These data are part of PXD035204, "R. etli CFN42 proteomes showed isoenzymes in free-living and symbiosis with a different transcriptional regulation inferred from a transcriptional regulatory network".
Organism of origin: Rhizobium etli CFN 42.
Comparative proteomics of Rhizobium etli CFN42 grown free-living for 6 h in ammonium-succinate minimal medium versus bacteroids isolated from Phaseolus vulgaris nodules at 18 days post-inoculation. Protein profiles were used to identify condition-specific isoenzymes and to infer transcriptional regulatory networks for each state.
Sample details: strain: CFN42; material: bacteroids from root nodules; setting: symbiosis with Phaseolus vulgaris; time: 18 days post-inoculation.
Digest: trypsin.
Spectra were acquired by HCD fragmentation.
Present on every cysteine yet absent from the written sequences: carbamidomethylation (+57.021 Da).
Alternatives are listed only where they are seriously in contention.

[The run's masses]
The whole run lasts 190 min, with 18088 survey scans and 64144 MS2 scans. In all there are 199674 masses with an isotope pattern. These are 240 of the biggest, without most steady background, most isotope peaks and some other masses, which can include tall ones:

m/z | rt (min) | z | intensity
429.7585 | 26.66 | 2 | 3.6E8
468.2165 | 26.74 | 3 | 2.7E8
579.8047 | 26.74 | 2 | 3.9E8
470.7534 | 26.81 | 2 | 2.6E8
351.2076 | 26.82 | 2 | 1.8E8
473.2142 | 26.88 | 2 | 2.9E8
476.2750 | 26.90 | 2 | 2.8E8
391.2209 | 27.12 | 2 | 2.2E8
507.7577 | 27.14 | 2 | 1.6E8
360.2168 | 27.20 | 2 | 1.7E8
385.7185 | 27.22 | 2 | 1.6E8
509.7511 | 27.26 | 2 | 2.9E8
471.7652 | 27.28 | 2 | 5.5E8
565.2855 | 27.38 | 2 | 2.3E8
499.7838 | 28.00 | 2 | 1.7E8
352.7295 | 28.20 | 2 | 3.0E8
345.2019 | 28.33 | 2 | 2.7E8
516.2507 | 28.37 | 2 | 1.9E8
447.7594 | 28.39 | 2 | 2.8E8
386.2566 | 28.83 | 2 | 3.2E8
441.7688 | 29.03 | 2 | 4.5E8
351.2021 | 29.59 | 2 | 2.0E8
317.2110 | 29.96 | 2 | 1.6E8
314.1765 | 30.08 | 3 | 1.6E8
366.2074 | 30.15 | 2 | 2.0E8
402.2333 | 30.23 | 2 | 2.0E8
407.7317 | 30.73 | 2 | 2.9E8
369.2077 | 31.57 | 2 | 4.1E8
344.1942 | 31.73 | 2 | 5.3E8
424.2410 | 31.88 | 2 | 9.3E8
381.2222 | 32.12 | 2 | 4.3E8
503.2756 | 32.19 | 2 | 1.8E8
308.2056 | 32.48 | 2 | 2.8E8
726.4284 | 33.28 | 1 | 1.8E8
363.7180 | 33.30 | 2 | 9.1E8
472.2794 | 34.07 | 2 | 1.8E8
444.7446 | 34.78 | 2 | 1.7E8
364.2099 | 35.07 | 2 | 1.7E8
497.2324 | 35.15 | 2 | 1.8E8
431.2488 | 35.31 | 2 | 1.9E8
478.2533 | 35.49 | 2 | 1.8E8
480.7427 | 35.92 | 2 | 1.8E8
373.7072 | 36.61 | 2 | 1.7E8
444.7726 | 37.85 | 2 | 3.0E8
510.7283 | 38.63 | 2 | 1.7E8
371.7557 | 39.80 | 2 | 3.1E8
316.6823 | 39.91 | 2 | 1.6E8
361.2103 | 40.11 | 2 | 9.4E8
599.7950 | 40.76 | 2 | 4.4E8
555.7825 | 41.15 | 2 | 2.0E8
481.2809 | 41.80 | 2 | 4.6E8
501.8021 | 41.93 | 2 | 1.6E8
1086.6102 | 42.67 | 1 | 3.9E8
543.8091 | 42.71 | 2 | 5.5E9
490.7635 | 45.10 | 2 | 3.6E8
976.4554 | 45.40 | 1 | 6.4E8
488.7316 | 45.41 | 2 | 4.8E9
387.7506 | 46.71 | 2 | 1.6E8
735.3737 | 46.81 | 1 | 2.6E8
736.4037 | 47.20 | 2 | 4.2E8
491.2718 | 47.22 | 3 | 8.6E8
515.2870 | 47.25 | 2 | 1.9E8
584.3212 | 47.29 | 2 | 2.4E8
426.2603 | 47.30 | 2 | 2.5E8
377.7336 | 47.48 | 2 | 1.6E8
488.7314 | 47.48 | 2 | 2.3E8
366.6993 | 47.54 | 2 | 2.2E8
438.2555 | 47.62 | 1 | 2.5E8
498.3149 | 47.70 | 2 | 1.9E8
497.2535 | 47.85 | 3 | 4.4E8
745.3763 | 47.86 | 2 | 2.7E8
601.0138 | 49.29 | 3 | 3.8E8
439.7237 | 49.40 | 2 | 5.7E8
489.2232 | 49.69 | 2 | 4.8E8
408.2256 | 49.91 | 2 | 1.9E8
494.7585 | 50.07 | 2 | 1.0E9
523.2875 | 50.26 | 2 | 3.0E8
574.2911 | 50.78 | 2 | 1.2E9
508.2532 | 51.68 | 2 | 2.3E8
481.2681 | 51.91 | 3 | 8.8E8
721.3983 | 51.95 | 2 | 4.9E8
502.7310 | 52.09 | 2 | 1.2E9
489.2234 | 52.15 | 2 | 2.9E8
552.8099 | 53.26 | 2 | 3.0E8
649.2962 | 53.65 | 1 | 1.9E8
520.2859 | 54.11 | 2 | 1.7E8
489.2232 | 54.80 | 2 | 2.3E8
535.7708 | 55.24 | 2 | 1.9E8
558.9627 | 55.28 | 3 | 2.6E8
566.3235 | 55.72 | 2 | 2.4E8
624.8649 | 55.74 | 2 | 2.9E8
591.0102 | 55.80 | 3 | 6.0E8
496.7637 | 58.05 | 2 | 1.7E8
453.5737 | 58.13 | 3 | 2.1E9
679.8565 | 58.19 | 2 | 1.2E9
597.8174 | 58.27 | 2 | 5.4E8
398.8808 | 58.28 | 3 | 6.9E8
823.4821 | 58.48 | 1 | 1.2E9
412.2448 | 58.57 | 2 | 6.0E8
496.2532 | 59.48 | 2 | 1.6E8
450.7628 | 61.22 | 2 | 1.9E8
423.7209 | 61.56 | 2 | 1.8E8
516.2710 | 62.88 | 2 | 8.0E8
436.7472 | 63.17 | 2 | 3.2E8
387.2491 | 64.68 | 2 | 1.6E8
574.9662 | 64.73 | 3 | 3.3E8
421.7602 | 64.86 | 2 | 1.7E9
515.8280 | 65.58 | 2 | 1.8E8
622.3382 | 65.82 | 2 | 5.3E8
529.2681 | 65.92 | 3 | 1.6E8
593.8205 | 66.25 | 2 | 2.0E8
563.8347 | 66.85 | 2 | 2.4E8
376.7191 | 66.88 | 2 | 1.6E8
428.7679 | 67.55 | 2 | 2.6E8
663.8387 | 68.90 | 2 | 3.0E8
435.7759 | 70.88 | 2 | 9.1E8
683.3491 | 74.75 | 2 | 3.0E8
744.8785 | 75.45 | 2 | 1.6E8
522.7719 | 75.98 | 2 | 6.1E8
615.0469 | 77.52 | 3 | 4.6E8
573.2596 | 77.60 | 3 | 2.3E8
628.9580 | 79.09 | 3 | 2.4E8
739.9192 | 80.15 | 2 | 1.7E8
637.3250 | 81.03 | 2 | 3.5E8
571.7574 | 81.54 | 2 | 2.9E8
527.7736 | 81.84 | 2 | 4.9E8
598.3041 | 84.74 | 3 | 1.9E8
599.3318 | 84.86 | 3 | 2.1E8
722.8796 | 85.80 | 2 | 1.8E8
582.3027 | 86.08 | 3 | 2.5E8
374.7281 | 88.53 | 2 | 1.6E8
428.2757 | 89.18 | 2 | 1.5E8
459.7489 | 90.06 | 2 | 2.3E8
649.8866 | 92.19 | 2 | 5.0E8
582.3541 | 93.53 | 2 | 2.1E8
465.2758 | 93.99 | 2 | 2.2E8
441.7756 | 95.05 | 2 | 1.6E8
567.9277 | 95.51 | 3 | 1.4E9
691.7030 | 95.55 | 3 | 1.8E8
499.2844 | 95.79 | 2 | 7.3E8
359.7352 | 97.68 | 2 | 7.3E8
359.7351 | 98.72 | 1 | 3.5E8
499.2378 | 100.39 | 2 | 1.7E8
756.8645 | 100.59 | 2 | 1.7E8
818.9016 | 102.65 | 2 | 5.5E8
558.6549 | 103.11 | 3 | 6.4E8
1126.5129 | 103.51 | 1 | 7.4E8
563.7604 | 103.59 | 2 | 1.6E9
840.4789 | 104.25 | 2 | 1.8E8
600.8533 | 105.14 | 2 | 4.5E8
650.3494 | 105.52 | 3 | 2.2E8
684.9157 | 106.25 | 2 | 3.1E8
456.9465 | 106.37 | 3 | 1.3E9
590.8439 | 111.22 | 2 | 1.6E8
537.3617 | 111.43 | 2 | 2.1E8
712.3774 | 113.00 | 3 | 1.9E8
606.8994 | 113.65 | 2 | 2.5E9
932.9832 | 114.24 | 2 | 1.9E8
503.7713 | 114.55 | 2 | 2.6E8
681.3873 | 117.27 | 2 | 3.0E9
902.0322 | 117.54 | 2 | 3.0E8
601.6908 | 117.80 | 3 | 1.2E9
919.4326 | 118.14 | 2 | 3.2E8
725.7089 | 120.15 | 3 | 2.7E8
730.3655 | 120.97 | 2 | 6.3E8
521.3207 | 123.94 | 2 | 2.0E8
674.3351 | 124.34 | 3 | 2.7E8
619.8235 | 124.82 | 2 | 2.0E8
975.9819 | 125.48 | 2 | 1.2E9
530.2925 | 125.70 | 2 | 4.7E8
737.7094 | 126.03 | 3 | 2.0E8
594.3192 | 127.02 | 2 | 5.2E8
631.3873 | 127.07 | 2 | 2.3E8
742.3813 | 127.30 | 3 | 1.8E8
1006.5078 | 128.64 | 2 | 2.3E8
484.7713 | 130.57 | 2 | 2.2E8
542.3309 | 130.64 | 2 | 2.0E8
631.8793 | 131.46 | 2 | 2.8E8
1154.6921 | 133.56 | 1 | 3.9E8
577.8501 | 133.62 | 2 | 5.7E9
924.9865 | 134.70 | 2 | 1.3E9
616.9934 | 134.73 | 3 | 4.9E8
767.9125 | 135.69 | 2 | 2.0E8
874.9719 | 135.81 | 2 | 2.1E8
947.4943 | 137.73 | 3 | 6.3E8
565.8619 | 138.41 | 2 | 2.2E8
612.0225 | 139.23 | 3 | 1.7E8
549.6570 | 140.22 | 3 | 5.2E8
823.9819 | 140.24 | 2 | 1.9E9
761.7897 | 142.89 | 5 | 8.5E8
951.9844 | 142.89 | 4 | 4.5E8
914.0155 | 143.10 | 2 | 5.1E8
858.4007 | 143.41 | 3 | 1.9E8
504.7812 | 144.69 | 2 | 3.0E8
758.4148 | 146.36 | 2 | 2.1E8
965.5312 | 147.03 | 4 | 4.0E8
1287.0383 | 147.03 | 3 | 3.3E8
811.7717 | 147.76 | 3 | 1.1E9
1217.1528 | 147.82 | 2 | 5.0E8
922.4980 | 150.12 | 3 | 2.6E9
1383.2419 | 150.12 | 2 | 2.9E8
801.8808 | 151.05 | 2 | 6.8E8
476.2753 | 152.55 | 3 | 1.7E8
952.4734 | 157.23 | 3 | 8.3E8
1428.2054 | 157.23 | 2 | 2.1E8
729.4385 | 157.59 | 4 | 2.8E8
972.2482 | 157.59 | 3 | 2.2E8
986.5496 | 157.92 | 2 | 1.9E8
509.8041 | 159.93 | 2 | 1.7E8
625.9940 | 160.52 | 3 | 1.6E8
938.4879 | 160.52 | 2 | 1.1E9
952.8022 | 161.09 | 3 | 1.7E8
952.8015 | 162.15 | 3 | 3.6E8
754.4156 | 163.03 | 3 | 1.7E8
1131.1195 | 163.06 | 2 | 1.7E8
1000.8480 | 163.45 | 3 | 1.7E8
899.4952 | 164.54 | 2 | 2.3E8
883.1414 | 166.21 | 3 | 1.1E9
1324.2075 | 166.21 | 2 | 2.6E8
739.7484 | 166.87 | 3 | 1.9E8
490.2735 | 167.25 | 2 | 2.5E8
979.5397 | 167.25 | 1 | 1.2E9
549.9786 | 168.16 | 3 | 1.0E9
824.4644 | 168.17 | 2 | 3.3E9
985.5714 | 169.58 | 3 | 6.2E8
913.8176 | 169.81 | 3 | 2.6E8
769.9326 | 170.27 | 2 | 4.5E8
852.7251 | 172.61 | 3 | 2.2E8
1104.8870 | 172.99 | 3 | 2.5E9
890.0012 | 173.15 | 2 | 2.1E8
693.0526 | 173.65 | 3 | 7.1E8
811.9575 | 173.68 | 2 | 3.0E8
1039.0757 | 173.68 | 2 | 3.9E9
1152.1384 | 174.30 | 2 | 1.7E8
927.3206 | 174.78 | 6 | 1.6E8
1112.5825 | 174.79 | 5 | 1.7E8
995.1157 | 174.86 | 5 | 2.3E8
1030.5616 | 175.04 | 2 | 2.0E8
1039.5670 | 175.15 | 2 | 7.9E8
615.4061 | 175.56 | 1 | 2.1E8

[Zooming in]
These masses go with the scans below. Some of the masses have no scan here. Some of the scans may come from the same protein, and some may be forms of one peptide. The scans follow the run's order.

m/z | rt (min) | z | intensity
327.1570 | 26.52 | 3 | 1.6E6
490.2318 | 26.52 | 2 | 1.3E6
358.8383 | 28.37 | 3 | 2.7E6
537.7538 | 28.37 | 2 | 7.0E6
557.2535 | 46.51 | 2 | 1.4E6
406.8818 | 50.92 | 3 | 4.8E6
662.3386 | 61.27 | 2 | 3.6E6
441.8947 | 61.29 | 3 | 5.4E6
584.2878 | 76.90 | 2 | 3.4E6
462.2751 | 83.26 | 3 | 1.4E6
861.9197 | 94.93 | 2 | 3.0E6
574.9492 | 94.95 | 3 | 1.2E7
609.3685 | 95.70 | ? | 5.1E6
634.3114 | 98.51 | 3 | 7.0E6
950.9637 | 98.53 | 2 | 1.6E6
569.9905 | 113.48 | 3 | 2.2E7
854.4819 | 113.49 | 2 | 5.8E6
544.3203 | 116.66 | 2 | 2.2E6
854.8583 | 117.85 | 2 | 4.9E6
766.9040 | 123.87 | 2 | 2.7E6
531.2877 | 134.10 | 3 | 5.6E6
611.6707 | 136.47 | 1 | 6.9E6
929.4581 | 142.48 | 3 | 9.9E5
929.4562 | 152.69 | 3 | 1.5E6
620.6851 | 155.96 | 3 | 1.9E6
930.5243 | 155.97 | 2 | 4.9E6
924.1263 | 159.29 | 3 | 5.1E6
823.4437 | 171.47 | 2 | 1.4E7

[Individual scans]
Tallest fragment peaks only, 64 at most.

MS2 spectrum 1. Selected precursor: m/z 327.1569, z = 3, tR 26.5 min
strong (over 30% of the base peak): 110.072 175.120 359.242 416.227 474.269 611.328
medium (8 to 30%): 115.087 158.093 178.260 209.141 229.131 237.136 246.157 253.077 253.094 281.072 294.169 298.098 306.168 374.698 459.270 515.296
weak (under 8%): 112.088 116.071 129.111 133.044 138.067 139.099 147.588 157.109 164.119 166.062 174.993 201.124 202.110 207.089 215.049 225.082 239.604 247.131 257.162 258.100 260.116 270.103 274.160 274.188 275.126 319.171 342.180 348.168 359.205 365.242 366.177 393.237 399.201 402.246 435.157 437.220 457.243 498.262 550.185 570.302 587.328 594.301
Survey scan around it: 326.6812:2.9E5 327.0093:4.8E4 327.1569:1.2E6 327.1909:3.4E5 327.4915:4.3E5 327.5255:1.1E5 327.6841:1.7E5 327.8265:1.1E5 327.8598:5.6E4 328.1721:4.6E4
Top hit: ACHHDIAR
Est. probability: 0.99
Protein: Choline kinase protein (RHE_CH00087, Q2KE23)
Assigned peaks: 175.120 (y1) | 246.157 (y2) | 359.242 (y3) | 474.269 (y4) | 611.328 (y5) | 306.168 (y5²⁺) | 374.698 (y6²⁺) | 157.109 (y1-H2O) | 158.093 (y1-NH3) | 229.131 (y2-NH3) | 457.243 (y4-NH3) | 594.301 (y5-NH3) | 247.131 (int HH-CO) | 253.094 (int HD) | 270.103 (int CH-CO) | 275.126 (int HH) | 298.098 (int CH) | 366.177 (int HDI) | 435.157 (int CHH) | 550.185 (int CHHD) | 110.072 (imm. H) | 112.088 (imm. R-NH3) | 133.044 (imm. C(cam))
Another precursor seems to contribute: RHVQGGAVR, 3+, precursor 327.19. Ions: 274.188 (y2) | 294.169 (b2) | 393.237 (b3) | 402.246 (y4) | 459.270 (y5) | 587.328 (y6)

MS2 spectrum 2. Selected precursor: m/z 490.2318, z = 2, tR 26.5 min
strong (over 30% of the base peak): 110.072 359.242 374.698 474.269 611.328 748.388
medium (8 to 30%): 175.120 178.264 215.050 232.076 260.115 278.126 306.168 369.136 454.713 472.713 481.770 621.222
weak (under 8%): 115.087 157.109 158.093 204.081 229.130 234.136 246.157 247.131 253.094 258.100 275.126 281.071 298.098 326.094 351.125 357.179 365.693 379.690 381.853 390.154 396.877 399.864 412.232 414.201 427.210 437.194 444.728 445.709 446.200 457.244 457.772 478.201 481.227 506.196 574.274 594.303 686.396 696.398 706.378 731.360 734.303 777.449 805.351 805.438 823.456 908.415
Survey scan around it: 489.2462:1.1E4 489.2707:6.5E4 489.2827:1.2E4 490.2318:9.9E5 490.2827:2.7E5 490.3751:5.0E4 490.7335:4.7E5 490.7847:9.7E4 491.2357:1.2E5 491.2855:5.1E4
Same neutral mass as scan 1, at another charge and at about the same time. The peaks in common include that scan's y1, y2, y3, y4, y5, y5²⁺ and y6²⁺.
Top hit: ACHHDIAR
Est. probability: 0.99
Protein: Choline kinase protein (RHE_CH00087, Q2KE23)
Assigned peaks: 175.120 (y1) | 246.157 (y2) | 359.242 (y3) | 474.269 (y4) | 611.328 (y5) | 306.168 (y5²⁺) | 748.388 (y6) | 374.698 (y6²⁺) | 908.415 (y7) | 454.713 (y7²⁺) | 232.076 (b2) | 369.136 (b3) | 506.196 (b4) | 621.222 (b5) | 734.303 (b6) | 805.351 (b7) | 157.109 (y1-H2O) | 158.093 (y1-NH3) | 229.130 (y2-NH3) | 457.244 (y4-NH3) | 594.303 (y5-NH3) | 731.360 (y6-NH3) | 365.693 (y6-H2O²⁺) | 445.709 (y7-H2O²⁺) | 446.200 (y7-NH3²⁺) | 351.125 (b3-H2O) | 204.081 (a2) | 478.201 (a4) | 481.227 (parent-H2O²⁺) | 247.131 (int HH-CO) | 253.094 (int HD) | 275.126 (int HH) | 298.098 (int CH) | 390.154 (int HHD) | 110.072 (imm. H)

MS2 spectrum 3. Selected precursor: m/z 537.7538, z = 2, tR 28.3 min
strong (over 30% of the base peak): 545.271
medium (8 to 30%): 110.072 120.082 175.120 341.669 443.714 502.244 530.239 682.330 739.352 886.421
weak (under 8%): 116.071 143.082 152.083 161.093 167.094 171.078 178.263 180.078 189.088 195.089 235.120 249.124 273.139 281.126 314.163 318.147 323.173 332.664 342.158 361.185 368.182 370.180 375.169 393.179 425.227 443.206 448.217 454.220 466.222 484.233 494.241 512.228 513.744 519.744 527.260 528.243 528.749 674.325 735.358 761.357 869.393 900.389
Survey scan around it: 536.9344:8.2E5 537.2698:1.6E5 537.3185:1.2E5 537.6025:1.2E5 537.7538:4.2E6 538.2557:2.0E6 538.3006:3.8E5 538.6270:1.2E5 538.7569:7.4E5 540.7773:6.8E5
Top hit: STFGHPSGER
Est. probability: 0.99
Protein: Malate dehydrogenase (Oxaloacetate-decarboxylating) protein (tme, Q2KD75)
Assigned peaks: 175.120 (y1) | 361.185 (y3) | 448.217 (y4) | 545.271 (y5) | 273.139 (y5²⁺) | 682.330 (y6) | 341.669 (y6²⁺) | 739.352 (y7) | 370.180 (y7²⁺) | 886.421 (y8) | 443.714 (y8²⁺) | 494.241 (y9²⁺) | 189.088 (b2) | 393.179 (b4) | 530.239 (b5) | 900.389 (b9) | 527.260 (y5-H2O) | 528.243 (y5-NH3) | 332.664 (y6-H2O²⁺) | 869.393 (y8-NH3) | 171.078 (b2-H2O) | 318.147 (b3-H2O) | 375.169 (b4-H2O) | 512.228 (b5-H2O) | 161.093 (a2) | 502.244 (a5) | 528.749 (parent-H2O²⁺) | 167.094 (int GH-CO) | 195.089 (int GH) | 235.120 (int HP) | 249.124 (int TF) | 342.158 (int FGH) | 443.206 (int TFGH) | 110.072 (imm. H) | 120.082 (imm. F)

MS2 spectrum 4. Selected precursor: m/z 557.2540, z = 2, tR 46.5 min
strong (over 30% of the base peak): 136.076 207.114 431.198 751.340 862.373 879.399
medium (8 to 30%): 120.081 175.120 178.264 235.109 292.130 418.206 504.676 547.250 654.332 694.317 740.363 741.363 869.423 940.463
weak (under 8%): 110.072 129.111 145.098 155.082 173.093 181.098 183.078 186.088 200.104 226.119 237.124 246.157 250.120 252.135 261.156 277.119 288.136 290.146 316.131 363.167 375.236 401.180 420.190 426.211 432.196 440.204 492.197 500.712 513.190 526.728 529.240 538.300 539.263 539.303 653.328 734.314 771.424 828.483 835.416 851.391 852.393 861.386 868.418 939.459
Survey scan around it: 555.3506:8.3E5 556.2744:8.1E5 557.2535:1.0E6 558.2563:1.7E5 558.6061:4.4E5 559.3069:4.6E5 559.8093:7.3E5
Top hit: AYQGFEQDR
Est. probability: 0.99
Protein: Choline kinase protein (RHE_CH00087, Q2KE23)
Assigned peaks: 175.120 (y1) | 290.146 (y2) | 418.206 (y3) | 547.250 (y4) | 694.317 (y5) | 751.340 (y6) | 879.399 (y7) | 440.204 (y7²⁺) | 235.109 (b2) | 363.167 (b3) | 420.190 (b4) | 401.180 (y3-NH3) | 529.240 (y4-H2O) | 734.314 (y6-NH3) | 861.386 (y7-H2O) | 862.373 (y7-NH3) | 431.198 (y7-H2O²⁺) | 207.114 (a2) | 186.088 (int QG) | 277.119 (int FE) | 292.130 (int YQ) | 120.081 (imm. F) | 136.076 (imm. Y)

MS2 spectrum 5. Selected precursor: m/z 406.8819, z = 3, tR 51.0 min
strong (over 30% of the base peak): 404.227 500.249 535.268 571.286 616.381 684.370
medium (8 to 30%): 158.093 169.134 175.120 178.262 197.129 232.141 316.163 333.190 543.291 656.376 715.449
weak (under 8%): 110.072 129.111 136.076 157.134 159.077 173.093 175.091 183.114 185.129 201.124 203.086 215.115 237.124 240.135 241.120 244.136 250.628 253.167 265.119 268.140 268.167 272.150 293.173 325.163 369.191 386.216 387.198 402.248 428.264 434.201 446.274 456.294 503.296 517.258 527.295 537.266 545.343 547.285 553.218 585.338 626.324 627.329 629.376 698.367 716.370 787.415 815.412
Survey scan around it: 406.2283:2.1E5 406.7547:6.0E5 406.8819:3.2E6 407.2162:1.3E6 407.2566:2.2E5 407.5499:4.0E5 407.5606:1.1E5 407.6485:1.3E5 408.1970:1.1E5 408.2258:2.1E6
Top hit: IRDDAIMATGR
Est. probability: 0.99
Protein: Malate dehydrogenase (Oxaloacetate-decarboxylating) protein (tme, Q2KD75)
Assigned peaks: 175.120 (y1) | 232.141 (y2) | 333.190 (y3) | 404.227 (y4) | 535.268 (y5) | 268.140 (y5²⁺) | 500.249 (b4) | 250.628 (b4²⁺) | 571.286 (b5) | 684.370 (b6) | 815.412 (b7) | 158.093 (y1-NH3) | 215.115 (y2-NH3) | 316.163 (y3-NH3) | 386.216 (y4-H2O) | 387.198 (y4-NH3) | 517.258 (y5-H2O) | 253.167 (b2-NH3) | 543.291 (a5) | 656.376 (a6) | 787.415 (a7) | 157.134 (int AI-CO) | 159.077 (int TG) | 173.093 (int AT) | 175.091 (int MA-CO) | 185.129 (int AI) | 203.086 (int MA)

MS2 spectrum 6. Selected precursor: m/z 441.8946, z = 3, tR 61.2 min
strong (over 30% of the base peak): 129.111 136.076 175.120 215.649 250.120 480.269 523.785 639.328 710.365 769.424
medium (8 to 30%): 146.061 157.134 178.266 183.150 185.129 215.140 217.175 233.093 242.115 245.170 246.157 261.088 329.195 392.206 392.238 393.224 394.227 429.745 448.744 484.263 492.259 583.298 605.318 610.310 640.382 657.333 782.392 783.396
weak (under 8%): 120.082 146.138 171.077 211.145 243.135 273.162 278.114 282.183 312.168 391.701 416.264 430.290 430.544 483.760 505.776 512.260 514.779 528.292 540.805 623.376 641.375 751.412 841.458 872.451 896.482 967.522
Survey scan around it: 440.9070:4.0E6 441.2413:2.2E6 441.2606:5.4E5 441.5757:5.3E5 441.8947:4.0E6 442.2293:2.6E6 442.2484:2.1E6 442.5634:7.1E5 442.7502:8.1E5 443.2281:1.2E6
Top hit: NYSTALEDVRR
Est. probability: 0.99
Protein: Malate dehydrogenase (Oxaloacetate-decarboxylating) protein (tme, Q2KD75)
Assigned peaks: 175.120 (y1) | 430.290 (y3) | 215.649 (y3²⁺) | 273.162 (y4²⁺) | 394.227 (y6²⁺) | 429.745 (y7²⁺) | 480.269 (y8²⁺) | 523.785 (y9²⁺) | 605.318 (y10²⁺) | 278.114 (b2) | 528.292 (y4-NH3) | 657.333 (y5-NH3) | 841.458 (y7-NH3) | 514.779 (y9-H2O²⁺) | 261.088 (b2-NH3) | 250.120 (a2) | 157.134 (int AL-CO) | 185.129 (int AL) | 215.140 (int LE-CO) | 243.135 (int LE) | 136.076 (imm. Y)
Another precursor seems to contribute: GSPLALAQAHEAR, 3+, precursor 440.91. Ions: 242.115 (b3) | 246.157 (y2) | 512.260 (y4) | 583.298 (y5) | 782.392 (y7)

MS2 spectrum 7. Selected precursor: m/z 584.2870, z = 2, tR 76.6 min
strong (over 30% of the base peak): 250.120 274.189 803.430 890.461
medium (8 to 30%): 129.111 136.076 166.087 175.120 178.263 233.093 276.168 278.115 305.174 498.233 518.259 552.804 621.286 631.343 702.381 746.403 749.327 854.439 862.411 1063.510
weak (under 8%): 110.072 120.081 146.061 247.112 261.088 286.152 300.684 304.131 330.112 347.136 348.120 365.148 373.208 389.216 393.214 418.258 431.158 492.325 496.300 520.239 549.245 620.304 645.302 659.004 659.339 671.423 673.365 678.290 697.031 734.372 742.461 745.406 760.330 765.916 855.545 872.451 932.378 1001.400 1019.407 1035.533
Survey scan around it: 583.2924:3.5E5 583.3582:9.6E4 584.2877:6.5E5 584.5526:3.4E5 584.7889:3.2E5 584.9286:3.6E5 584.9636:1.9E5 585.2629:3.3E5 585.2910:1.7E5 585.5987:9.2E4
Against scan 6, the neutral mass is about 156.10 Da lighter. The peaks in common include that scan's b2 and y1. Moved by the same mass: that scan's y3 to 274.189 (y2 here).
Top hit: NYSTALEDVR
Est. probability: 0.99
Protein: Malate dehydrogenase (Oxaloacetate-decarboxylating) protein (tme, Q2KD75)
Assigned peaks: 175.120 (y1) | 274.189 (y2) | 389.216 (y3) | 518.259 (y4) | 631.343 (y5) | 702.381 (y6) | 803.430 (y7) | 890.461 (y8) | 278.115 (b2) | 365.148 (b3) | 393.214 (y7-H2O²⁺) | 872.451 (y8-H2O) | 261.088 (b2-NH3) | 347.136 (b3-H2O) | 348.120 (b3-NH3) | 250.120 (a2) | 373.208 (int STAL) | 136.076 (imm. Y)

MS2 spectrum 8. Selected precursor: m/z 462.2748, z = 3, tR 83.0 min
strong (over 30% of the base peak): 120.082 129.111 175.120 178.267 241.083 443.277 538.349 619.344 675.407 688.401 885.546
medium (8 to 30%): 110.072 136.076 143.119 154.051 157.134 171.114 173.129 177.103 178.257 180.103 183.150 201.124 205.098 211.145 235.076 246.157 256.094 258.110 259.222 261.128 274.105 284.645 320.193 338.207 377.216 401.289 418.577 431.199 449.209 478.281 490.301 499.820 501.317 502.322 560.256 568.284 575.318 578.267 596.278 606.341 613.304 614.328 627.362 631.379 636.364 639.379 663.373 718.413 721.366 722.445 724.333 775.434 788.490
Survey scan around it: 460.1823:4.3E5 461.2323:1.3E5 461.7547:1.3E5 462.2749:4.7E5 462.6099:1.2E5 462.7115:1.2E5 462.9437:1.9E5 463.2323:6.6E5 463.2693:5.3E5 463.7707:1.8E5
Top hit: LGTDIPIHHIIR
Est. probability: 0.99
Protein: Choline kinase protein (RHE_CH00087, Q2KE23)
Assigned peaks: 175.120 (y1) | 401.289 (y3) | 538.349 (y4) | 675.407 (y5) | 338.207 (y5²⁺) | 788.490 (y6) | 885.546 (y7) | 443.277 (y7²⁺) | 499.820 (y8²⁺) | 636.364 (y11²⁺) | 171.114 (b2) | 627.362 (y11-H2O²⁺) | 143.119 (a2) | 256.094 (int GTD-H2O) | 274.105 (int GTD) | 110.072 (imm. H)

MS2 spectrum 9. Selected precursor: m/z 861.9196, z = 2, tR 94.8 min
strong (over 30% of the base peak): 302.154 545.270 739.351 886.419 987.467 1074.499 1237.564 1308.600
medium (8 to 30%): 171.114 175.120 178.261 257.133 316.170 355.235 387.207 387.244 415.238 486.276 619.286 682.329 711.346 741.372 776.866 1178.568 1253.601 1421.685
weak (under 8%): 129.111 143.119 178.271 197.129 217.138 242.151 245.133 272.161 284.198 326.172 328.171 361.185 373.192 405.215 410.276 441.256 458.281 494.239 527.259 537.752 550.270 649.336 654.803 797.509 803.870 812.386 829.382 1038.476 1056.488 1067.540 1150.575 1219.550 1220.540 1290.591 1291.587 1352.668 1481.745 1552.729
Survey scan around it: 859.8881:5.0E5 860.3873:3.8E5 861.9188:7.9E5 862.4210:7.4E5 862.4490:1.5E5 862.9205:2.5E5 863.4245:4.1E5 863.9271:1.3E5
Compared with scan 3, this peptide measures about 648.33 Da heavier. The peaks in common include that scan's y1, y3, y5, y6, y7, y8 and y9²⁺. Shifted by that mass: that scan's b5 to 1178.568 (b11 here).
Top hit: VAMLAYSTFGHPSGER
Est. probability: 0.99
Protein: Malate dehydrogenase (Oxaloacetate-decarboxylating) protein (tme, Q2KD75)
Assigned peaks: 175.120 (y1) | 361.185 (y3) | 545.270 (y5) | 682.329 (y6) | 739.351 (y7) | 886.419 (y8) | 987.467 (y9) | 494.239 (y9²⁺) | 1074.499 (y10) | 537.752 (y10²⁺) | 1237.564 (y11) | 619.286 (y11²⁺) | 1308.600 (y12) | 654.803 (y12²⁺) | 1421.685 (y13) | 711.346 (y13²⁺) | 1552.729 (y14) | 776.866 (y14²⁺) | 812.386 (y15²⁺) | 171.114 (b2) | 302.154 (b3) | 415.238 (b4) | 486.276 (b5) | 649.336 (b6) | 1178.568 (b11) | 527.259 (y5-H2O) | 1056.488 (y10-H2O) | 1219.550 (y11-H2O) | 1220.540 (y11-NH3) | 1290.591 (y12-H2O) | 803.870 (y15-NH3²⁺) | 143.119 (a2) | 387.244 (a4) | 458.281 (a5) | 1150.575 (a11) | 217.138 (int ML-CO) | 245.133 (int ML) | 316.170 (int AML) | 387.207 (int AMLA) | 1291.587 (y12-H2O M+1)

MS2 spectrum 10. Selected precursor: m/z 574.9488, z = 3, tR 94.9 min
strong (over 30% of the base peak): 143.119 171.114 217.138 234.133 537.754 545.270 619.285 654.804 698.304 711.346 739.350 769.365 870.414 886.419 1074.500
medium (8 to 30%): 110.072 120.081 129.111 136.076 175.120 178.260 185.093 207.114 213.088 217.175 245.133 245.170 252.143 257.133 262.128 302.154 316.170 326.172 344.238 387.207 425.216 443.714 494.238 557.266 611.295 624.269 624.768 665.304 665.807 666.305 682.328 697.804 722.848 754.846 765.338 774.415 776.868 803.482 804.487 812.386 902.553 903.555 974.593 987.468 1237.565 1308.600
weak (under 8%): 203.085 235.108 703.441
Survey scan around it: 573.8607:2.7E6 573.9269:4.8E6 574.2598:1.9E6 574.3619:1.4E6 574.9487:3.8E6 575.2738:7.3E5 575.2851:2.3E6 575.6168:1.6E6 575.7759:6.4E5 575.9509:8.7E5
Same neutral mass as scan 9, at another charge and at about the same time. Shared peaks include scan 9's y10²⁺, y11, y11²⁺, y12, y12²⁺, y13²⁺, y14²⁺ and y15²⁺.
Top hit: VAMLAYSTFGHPSGER
Est. probability: 0.99
Protein: Malate dehydrogenase (Oxaloacetate-decarboxylating) protein (tme, Q2KD75)
Assigned peaks: 175.120 (y1) | 545.270 (y5) | 682.328 (y6) | 739.350 (y7) | 886.419 (y8) | 443.714 (y8²⁺) | 987.468 (y9) | 494.238 (y9²⁺) | 1074.500 (y10) | 537.754 (y10²⁺) | 1237.565 (y11) | 619.285 (y11²⁺) | 1308.600 (y12) | 654.804 (y12²⁺) | 711.346 (y13²⁺) | 776.868 (y14²⁺) | 812.386 (y15²⁺) | 171.114 (b2) | 302.154 (b3) | 665.304 (y6-NH3) | 143.119 (a2) | 185.093 (int PS) | 203.085 (int AM) | 207.114 (int AY-CO) | 217.138 (int ML-CO) | 235.108 (int AY) | 245.133 (int ML) | 316.170 (int AML) | 387.207 (int AMLA) | 110.072 (imm. H) | 120.081 (imm. F) | 136.076 (imm. Y)

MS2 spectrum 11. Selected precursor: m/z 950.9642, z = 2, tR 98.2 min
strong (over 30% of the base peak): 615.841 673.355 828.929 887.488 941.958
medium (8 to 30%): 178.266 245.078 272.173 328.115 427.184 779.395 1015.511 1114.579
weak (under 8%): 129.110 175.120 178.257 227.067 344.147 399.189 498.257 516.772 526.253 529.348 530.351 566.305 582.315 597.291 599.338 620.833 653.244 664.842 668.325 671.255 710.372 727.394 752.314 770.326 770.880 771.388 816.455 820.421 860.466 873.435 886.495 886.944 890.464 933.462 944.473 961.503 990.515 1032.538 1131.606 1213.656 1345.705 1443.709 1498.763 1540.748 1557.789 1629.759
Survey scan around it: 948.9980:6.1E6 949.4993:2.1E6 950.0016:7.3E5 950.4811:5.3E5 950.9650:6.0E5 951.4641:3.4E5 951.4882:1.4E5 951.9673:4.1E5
Top hit: EDVPDDVVAAYQGNRPR
Est. probability: 0.99
Protein: Malate dehydrogenase (Oxaloacetate-decarboxylating) protein (tme, Q2KD75)
Assigned peaks: 175.120 (y1) | 272.173 (y2) | 599.338 (y5) | 727.394 (y6) | 890.464 (y7) | 961.503 (y8) | 1032.538 (y9) | 516.772 (y9²⁺) | 1131.606 (y10) | 566.305 (y10²⁺) | 615.841 (y11²⁺) | 1345.705 (y12) | 673.355 (y12²⁺) | 1557.789 (y14) | 779.395 (y14²⁺) | 828.929 (y15²⁺) | 245.078 (b2) | 344.147 (b3) | 671.255 (b6) | 770.326 (b7) | 1629.759 (b15) | 582.315 (y5-NH3) | 710.372 (y6-NH3) | 873.435 (y7-NH3) | 944.473 (y8-NH3) | 1015.511 (y9-NH3) | 1114.579 (y10-NH3) | 1213.656 (y11-NH3) | 664.842 (y12-NH3²⁺) | 1443.709 (y13-NH3) | 1540.748 (y14-NH3) | 770.880 (y14-NH3²⁺) | 820.421 (y15-NH3²⁺) | 227.067 (b2-H2O) | 653.244 (b6-H2O) | 752.314 (b7-H2O) | 941.958 (parent-H2O²⁺) | 328.115 (int PDD) | 427.184 (int DVPD) | 526.253 (int PDDVV) | 597.291 (int PDDVVA) | 771.388 (y14-NH3²⁺ M+1)

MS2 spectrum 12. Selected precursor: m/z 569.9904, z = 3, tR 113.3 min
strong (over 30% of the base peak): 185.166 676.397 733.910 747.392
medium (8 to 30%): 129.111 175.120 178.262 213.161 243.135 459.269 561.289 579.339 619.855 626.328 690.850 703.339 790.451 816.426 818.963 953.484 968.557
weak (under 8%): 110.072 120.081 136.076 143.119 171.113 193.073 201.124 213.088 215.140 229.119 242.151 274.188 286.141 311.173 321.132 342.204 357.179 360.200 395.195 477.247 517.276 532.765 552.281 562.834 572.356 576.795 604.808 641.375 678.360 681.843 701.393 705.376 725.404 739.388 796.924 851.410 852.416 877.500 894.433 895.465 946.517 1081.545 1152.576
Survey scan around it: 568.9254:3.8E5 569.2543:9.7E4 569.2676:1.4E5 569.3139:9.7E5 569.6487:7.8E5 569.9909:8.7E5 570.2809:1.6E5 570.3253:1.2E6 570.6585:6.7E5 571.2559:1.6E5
Top hit: AGIDLNRPGLEIVNAR
Est. probability: 0.99
Protein: Malate dehydrogenase (Oxaloacetate-decarboxylating) protein (tme, Q2KD75)
Assigned peaks: 175.120 (y1) | 360.200 (y3) | 459.269 (y4) | 572.356 (y5) | 701.393 (y6) | 968.557 (y9) | 562.834 (y10²⁺) | 619.855 (y11²⁺) | 676.397 (y12²⁺) | 733.910 (y13²⁺) | 790.451 (y14²⁺) | 818.963 (y15²⁺) | 242.151 (b3) | 357.179 (b4) | 725.404 (y13-NH3²⁺) | 143.119 (int GI-CO) | 171.113 (int GI) | 201.124 (int ID-CO) | 215.140 (int LE-CO) | 229.119 (int ID) | 243.135 (int LE) | 286.141 (int GID) | 342.204 (int IDL)
Another precursor seems to contribute: LVLEVAQHLGENEVR, 3+, precursor 569.31. Ions: 213.161 (b2) | 274.188 (y2) | 517.276 (y4) | 703.339 (y6) | 816.426 (y7) | 953.484 (y8) | 1081.545 (y9) | 1152.576 (y10)

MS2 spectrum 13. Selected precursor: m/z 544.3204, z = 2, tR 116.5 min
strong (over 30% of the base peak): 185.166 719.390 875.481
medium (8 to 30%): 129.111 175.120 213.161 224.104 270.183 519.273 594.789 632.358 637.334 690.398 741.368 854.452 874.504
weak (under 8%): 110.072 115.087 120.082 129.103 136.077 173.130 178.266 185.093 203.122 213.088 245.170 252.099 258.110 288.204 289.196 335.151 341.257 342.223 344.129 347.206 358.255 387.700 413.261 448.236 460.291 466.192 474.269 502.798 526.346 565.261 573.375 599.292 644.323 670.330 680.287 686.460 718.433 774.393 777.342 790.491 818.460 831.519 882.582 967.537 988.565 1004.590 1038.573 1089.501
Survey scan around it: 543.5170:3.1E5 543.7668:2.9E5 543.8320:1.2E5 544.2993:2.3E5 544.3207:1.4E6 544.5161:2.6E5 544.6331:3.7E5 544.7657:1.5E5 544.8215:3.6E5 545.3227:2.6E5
Top hit: VIGVSLALCR
Est. probability: 0.99
Protein: Malate dehydrogenase (Oxaloacetate-decarboxylating) protein (tme, Q2KD75)
Assigned peaks: 175.120 (y1) | 335.151 (y2) | 448.236 (y3) | 519.273 (y4) | 632.358 (y5) | 719.390 (y6) | 818.460 (y7) | 875.481 (y8) | 988.565 (y9) | 213.161 (b2) | 270.183 (b3) | 185.166 (a2)

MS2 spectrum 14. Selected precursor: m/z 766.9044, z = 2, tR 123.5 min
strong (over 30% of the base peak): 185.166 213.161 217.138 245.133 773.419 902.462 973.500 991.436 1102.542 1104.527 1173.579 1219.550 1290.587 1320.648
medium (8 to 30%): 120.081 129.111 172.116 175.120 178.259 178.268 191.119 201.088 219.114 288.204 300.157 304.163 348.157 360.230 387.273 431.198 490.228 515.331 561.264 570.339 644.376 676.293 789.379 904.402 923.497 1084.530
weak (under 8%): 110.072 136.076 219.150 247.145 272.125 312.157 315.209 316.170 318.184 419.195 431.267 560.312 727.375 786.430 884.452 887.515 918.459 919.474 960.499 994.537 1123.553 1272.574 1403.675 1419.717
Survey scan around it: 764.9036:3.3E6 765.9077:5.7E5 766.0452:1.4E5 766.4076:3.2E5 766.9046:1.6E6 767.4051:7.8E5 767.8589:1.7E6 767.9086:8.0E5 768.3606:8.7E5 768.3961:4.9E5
Top hit: IVFAEAEEEQVLR
Est. probability: 0.99
Protein: Malate dehydrogenase (Oxaloacetate-decarboxylating) protein (tme, Q2KD75)
Assigned peaks: 175.120 (y1) | 288.204 (y2) | 387.273 (y3) | 515.331 (y4) | 644.376 (y5) | 773.419 (y6) | 902.462 (y7) | 973.500 (y8) | 1102.542 (y9) | 1173.579 (y10) | 1320.648 (y11) | 1419.717 (y12) | 213.161 (b2) | 360.230 (b3) | 431.267 (b4) | 560.312 (b5) | 884.452 (y7-H2O) | 1084.530 (y9-H2O) | 185.166 (a2) | 191.119 (int FA-CO) | 201.088 (int AE) | 219.114 (int FA) | 219.150 (int VF-CO) | 247.145 (int VF) | 272.125 (int AEA) | 318.184 (int VFA) | 348.157 (int FAE) | 419.195 (int FAEA) | 120.081 (imm. F)
Another precursor seems to contribute: MIADLSDLDAGEER, 2+, precursor 767.86. Ions: 245.133 (b2) | 304.163 (y2) | 316.170 (b3) | 431.198 (b4) | 490.228 (y4) | 561.264 (y5) | 676.293 (y6) | 789.379 (y7) | 904.402 (y8) | 991.436 (y9) | 1104.527 (y10) | 1219.550 (y11) | 1290.587 (y12) | 1403.675 (y13)

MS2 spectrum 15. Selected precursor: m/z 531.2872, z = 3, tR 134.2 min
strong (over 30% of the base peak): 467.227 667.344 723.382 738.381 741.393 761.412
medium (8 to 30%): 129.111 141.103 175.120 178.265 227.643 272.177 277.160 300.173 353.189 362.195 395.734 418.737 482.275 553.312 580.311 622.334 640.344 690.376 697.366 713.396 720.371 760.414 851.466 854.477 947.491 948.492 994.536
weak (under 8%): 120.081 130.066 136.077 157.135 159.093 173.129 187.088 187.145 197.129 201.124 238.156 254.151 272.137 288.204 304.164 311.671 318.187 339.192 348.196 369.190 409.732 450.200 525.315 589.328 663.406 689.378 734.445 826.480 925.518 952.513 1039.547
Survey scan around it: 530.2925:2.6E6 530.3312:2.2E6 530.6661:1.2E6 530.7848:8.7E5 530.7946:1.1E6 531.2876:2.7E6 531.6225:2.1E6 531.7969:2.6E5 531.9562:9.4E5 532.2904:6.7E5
Top hit: RDPIASTLASLYER
Est. probability: 0.99
Protein: Malate dehydrogenase (Oxaloacetate-decarboxylating) protein (tme, Q2KD75)
Assigned peaks: 175.120 (y1) | 304.164 (y2) | 467.227 (y3) | 580.311 (y4) | 667.344 (y5) | 738.381 (y6) | 851.466 (y7) | 952.513 (y8) | 1039.547 (y9) | 272.137 (b2) | 369.190 (b3) | 482.275 (b4) | 553.312 (b5) | 277.160 (b5²⁺) | 640.344 (b6) | 741.393 (b7) | 854.477 (b8) | 925.518 (b9) | 450.200 (y3-NH3) | 720.371 (y6-H2O) | 622.334 (b6-H2O) | 311.671 (b6-H2O²⁺) | 723.382 (b7-H2O) | 362.195 (b7-H2O²⁺) | 418.737 (b8-H2O²⁺) | 994.536 (b10-H2O) | 525.315 (a5) | 713.396 (a7) | 826.480 (a8) | 173.129 (int SL-CO) | 201.124 (int SL) | 136.077 (imm. Y)

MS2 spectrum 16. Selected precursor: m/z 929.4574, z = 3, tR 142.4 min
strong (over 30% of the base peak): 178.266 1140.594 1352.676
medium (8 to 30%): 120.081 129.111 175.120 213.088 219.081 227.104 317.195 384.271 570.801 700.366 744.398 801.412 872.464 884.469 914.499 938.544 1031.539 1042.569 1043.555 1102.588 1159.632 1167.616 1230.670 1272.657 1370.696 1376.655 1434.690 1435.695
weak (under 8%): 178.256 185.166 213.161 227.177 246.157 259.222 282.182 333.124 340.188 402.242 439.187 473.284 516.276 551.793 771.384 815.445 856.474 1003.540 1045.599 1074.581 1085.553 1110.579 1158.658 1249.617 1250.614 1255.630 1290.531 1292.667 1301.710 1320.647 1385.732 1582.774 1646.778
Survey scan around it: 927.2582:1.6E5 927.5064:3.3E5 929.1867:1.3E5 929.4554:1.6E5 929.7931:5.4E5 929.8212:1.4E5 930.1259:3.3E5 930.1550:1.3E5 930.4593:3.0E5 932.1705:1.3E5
Top hit: SMADRPIIFAM[+15.9949]ANPDPEITPEEVAR
Est. probability: 0.99
Protein: Malate dehydrogenase (Oxaloacetate-decarboxylating) protein (tme, Q2KD75)
Assigned peaks: 175.120 (y1) | 246.157 (y2) | 700.366 (y6) | 801.412 (y7) | 914.499 (y8) | 1140.594 (y10) | 570.801 (y10²⁺) | 1255.630 (y11) | 1352.676 (y12) | 219.081 (b2) | 771.384 (b7) | 884.469 (b8) | 1031.539 (b9) | 516.276 (b9²⁺) | 551.793 (b10²⁺) | 1249.617 (b11) | 1320.647 (b12) | 1434.690 (b13) | 1646.778 (b15) | 1085.553 (b10-NH3) | 1370.696 (b13-CH4SO) | 1582.774 (b15-CH4SO) | 856.474 (a8) | 1003.540 (a9) | 213.088 (int PD) | 227.104 (int PE) | 227.177 (int II) | 333.124 (int M[+15.9949]AN) | 340.188 (int PEI) | 439.187 (int PDPE) | 120.081 (imm. F) | 1250.614 (b11 M+1) | 1435.695 (b13 M+1)

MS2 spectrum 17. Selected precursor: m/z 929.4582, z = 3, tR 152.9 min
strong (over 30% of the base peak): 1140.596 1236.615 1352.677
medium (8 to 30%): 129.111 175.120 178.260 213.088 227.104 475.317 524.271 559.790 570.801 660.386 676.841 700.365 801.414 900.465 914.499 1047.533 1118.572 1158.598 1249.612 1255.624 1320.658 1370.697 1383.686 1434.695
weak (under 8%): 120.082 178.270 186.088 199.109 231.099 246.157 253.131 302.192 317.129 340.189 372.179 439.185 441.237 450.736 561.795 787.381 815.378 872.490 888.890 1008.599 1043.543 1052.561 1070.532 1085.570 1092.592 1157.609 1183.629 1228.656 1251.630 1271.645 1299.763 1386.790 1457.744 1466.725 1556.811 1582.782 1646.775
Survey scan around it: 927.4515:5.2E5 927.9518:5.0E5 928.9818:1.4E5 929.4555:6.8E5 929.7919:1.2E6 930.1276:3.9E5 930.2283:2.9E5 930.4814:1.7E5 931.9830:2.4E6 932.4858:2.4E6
Same precursor as scan 16, but 10 min later. A modification may sit on another residue here, which would move the fragments between the two sites. Shared peaks include that scan's y2, y6, y7, y8, y10, y10²⁺, y11 and y12.
Top hit: SM[+15.9949]ADRPIIFAMANPDPEITPEEVAR
Est. probability: 0.99
Protein: Malate dehydrogenase (Oxaloacetate-decarboxylating) protein (tme, Q2KD75)
Assigned peaks: 175.120 (y1) | 246.157 (y2) | 700.365 (y6) | 801.414 (y7) | 914.499 (y8) | 1043.543 (y9) | 1140.596 (y10) | 570.801 (y10²⁺) | 1255.624 (y11) | 1352.677 (y12) | 676.841 (y12²⁺) | 1466.725 (y13) | 1183.629 (y21²⁺) | 787.381 (b7) | 900.465 (b8) | 450.736 (b8²⁺) | 1047.533 (b9) | 524.271 (b9²⁺) | 1118.572 (b10) | 559.790 (b10²⁺) | 1249.612 (b11) | 1320.658 (b12) | 1434.695 (b13) | 1646.775 (b15) | 561.795 (y10-H2O²⁺) | 1370.697 (b13-CH4SO) | 1582.782 (b15-CH4SO) | 815.378 (b15-NH3²⁺) | 186.088 (int AN) | 199.109 (int TP) | 213.088 (int PD) | 227.104 (int PE) | 317.129 (int MAN) | 340.189 (int PEI) | 439.185 (int PDPE) | 441.237 (int PEIT) | 120.082 (imm. F)

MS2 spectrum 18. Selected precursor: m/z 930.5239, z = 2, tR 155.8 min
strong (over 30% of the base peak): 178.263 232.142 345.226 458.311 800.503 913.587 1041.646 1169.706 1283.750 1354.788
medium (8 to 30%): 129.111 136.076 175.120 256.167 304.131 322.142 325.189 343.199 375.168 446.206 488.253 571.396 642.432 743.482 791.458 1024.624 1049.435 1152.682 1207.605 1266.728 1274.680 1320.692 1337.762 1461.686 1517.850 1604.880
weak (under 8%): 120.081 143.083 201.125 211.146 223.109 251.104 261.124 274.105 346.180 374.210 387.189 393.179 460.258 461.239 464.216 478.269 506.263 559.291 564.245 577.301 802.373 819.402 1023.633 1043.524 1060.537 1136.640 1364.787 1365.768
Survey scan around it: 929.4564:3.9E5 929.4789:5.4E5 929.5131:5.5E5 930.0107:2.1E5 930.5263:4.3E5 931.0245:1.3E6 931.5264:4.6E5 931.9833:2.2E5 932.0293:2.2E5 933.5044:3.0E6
Top hit: AALSYANQQLGTALLLGR
Est. probability: 0.99
Protein: Malate dehydrogenase (Oxaloacetate-decarboxylating) protein (tme, Q2KD75)
Assigned peaks: 175.120 (y1) | 232.142 (y2) | 345.226 (y3) | 458.311 (y4) | 571.396 (y5) | 642.432 (y6) | 743.482 (y7) | 800.503 (y8) | 913.587 (y9) | 1041.646 (y10) | 1169.706 (y11) | 1283.750 (y12) | 1354.788 (y13) | 1517.850 (y14) | 1604.880 (y15) | 143.083 (b2) | 256.167 (b3) | 343.199 (b4) | 506.263 (b5) | 577.301 (b6) | 819.402 (b8) | 1023.633 (y10-H2O) | 1024.624 (y10-NH3) | 1152.682 (y11-NH3) | 1266.728 (y12-NH3) | 1337.762 (y13-NH3) | 325.189 (b4-H2O) | 488.253 (b5-H2O) | 559.291 (b6-H2O) | 802.373 (b8-NH3) | 1043.524 (b10-NH3) | 478.269 (a5) | 201.125 (int LS) | 223.109 (int SY-CO) | 251.104 (int SY) | 304.131 (int SYA-H2O) | 322.142 (int SYA) | 136.076 (imm. Y)

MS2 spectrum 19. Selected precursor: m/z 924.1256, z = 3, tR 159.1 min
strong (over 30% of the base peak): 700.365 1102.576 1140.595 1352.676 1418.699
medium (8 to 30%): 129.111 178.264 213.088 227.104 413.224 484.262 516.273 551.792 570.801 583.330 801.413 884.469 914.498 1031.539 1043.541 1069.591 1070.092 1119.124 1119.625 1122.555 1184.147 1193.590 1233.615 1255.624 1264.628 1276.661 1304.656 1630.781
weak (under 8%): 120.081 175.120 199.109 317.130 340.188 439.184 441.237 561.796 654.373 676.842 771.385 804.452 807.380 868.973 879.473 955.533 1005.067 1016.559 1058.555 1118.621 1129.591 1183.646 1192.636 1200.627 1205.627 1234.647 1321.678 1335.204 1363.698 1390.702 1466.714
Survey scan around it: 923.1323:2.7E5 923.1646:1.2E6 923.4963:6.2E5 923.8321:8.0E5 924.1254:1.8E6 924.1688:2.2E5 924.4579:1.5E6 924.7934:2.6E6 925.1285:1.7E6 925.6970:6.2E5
Against scan 16, the neutral mass is about 16.00 Da lighter. Recurring here: scan 16's y1, y6, y7, y8, y10, y10²⁺, y11 and y12. Shifted by that mass: scan 16's b11 to 1233.615, b12 to 1304.656, b13 to 1418.699, b15 to 1630.781.
Top hit: SMADRPIIFAMANPDPEITPEEVAR
Est. probability: 0.99
Protein: Malate dehydrogenase (Oxaloacetate-decarboxylating) protein (tme, Q2KD75)
Assigned peaks: 175.120 (y1) | 700.365 (y6) | 801.413 (y7) | 914.498 (y8) | 1043.541 (y9) | 1140.595 (y10) | 570.801 (y10²⁺) | 1255.624 (y11) | 1352.676 (y12) | 676.842 (y12²⁺) | 1466.714 (y13) | 1276.661 (y23²⁺) | 771.385 (b7) | 884.469 (b8) | 1031.539 (b9) | 516.273 (b9²⁺) | 1102.576 (b10) | 551.792 (b10²⁺) | 1233.615 (b11) | 1304.656 (b12) | 1418.699 (b13) | 1630.781 (b15) | 561.796 (y10-H2O²⁺) | 807.380 (b15-NH3²⁺) | 1205.627 (a11) | 1390.702 (a13) | 199.109 (int TP) | 213.088 (int PD) | 227.104 (int PE) | 317.130 (int MAN) | 340.188 (int PEI) | 439.184 (int PDPE) | 441.237 (int PEIT) | 120.081 (imm. F)

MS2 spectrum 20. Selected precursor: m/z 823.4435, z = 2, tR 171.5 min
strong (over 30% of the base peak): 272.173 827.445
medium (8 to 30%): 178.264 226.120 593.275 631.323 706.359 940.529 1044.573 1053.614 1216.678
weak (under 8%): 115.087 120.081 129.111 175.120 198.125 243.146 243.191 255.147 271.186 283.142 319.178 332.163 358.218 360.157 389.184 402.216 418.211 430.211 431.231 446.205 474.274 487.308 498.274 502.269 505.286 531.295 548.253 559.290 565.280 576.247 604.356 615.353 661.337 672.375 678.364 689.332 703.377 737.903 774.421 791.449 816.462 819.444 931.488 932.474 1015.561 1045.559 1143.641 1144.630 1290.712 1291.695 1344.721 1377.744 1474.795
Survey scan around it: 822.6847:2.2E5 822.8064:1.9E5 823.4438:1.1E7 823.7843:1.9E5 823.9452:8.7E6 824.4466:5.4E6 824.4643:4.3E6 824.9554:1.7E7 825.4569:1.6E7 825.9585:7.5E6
Top hit: FGPQYIIPVPFDPR
Est. probability: 0.99
Protein: Malate dehydrogenase (Oxaloacetate-decarboxylating) protein (tme, Q2KD75)
Assigned peaks: 175.120 (y1) | 272.173 (y2) | 631.323 (y5) | 827.445 (y7) | 940.529 (y8) | 1053.614 (y9) | 1216.678 (y10) | 430.211 (b4) | 593.275 (b5) | 706.359 (b6) | 819.444 (b7) | 1015.561 (b9) | 255.147 (y2-NH3) | 576.247 (b5-NH3) | 689.332 (b6-NH3) | 402.216 (a4) | 565.280 (a5) | 678.364 (a6) | 791.449 (a7) | 198.125 (int PQ-CO) | 226.120 (int PQ) | 283.142 (int GPQ) | 360.157 (int PFD) | 389.184 (int PQY) | 446.205 (int GPQY) | 502.269 (int PQYI) | 615.353 (int PQYII) | 120.081 (imm. F)

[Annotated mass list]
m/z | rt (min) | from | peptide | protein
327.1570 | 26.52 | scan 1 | ACHHDIAR | Choline kinase protein (Q2KE23)
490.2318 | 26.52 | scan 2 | ACHHDIAR | Choline kinase protein (Q2KE23)
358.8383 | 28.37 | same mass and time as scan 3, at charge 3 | STFGHPSGER | tme
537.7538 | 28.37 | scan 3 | STFGHPSGER | tme
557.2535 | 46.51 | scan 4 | AYQGFEQDR | Choline kinase protein (Q2KE23)
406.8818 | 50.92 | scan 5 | IRDDAIMATGR | tme
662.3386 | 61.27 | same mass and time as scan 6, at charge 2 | NYSTALEDVRR | tme
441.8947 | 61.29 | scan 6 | NYSTALEDVRR | tme
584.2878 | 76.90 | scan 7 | NYSTALEDVR | tme
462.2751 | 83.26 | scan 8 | LGTDIPIHHIIR | Choline kinase protein (Q2KE23)
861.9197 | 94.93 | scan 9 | VAMLAYSTFGHPSGER | tme
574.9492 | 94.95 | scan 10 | VAMLAYSTFGHPSGER | tme
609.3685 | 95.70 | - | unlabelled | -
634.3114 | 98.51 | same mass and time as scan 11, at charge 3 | EDVPDDVVAAYQGNRPR | tme
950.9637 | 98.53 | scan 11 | EDVPDDVVAAYQGNRPR | tme
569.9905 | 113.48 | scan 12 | AGIDLNRPGLEIVNAR | tme
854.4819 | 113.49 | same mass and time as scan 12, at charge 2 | AGIDLNRPGLEIVNAR | tme
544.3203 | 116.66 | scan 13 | VIGVSLALCR | tme
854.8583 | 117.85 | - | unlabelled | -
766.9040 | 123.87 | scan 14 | IVFAEAEEEQVLR | tme
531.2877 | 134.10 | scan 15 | RDPIASTLASLYER | tme
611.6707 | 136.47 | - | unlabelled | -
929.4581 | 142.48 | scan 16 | SMADRPIIFAM[+15.9949]ANPDPEITPEEVAR | tme
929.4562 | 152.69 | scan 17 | SM[+15.9949]ADRPIIFAMANPDPEITPEEVAR | tme
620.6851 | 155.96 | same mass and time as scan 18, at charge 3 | AALSYANQQLGTALLLGR | tme
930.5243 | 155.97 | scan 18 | AALSYANQQLGTALLLGR | tme
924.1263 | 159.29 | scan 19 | SMADRPIIFAMANPDPEITPEEVAR | tme
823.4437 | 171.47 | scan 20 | FGPQYIIPVPFDPR | tme

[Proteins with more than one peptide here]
- Scans 1, 2, 4 and 8: 3 peptides of Choline kinase protein (RHE_CH00087, Q2KE23). These scans cover residues 44-55, 112-119 and 283-291 of its 291 residues.
- Scans 3, 5, 6, 7, 9, 10, 11, 12, 13, 14, 15, 16, 17, 18, 19 and 20: 13 peptides of Malate dehydrogenase (Oxaloacetate-decarboxylating) protein (tme, Q2KD75). These scans cover residues 285-320, 366-396, 433-446, 454-484, 495-510, 567-577, 587-596 and 636-651 of its 760 residues.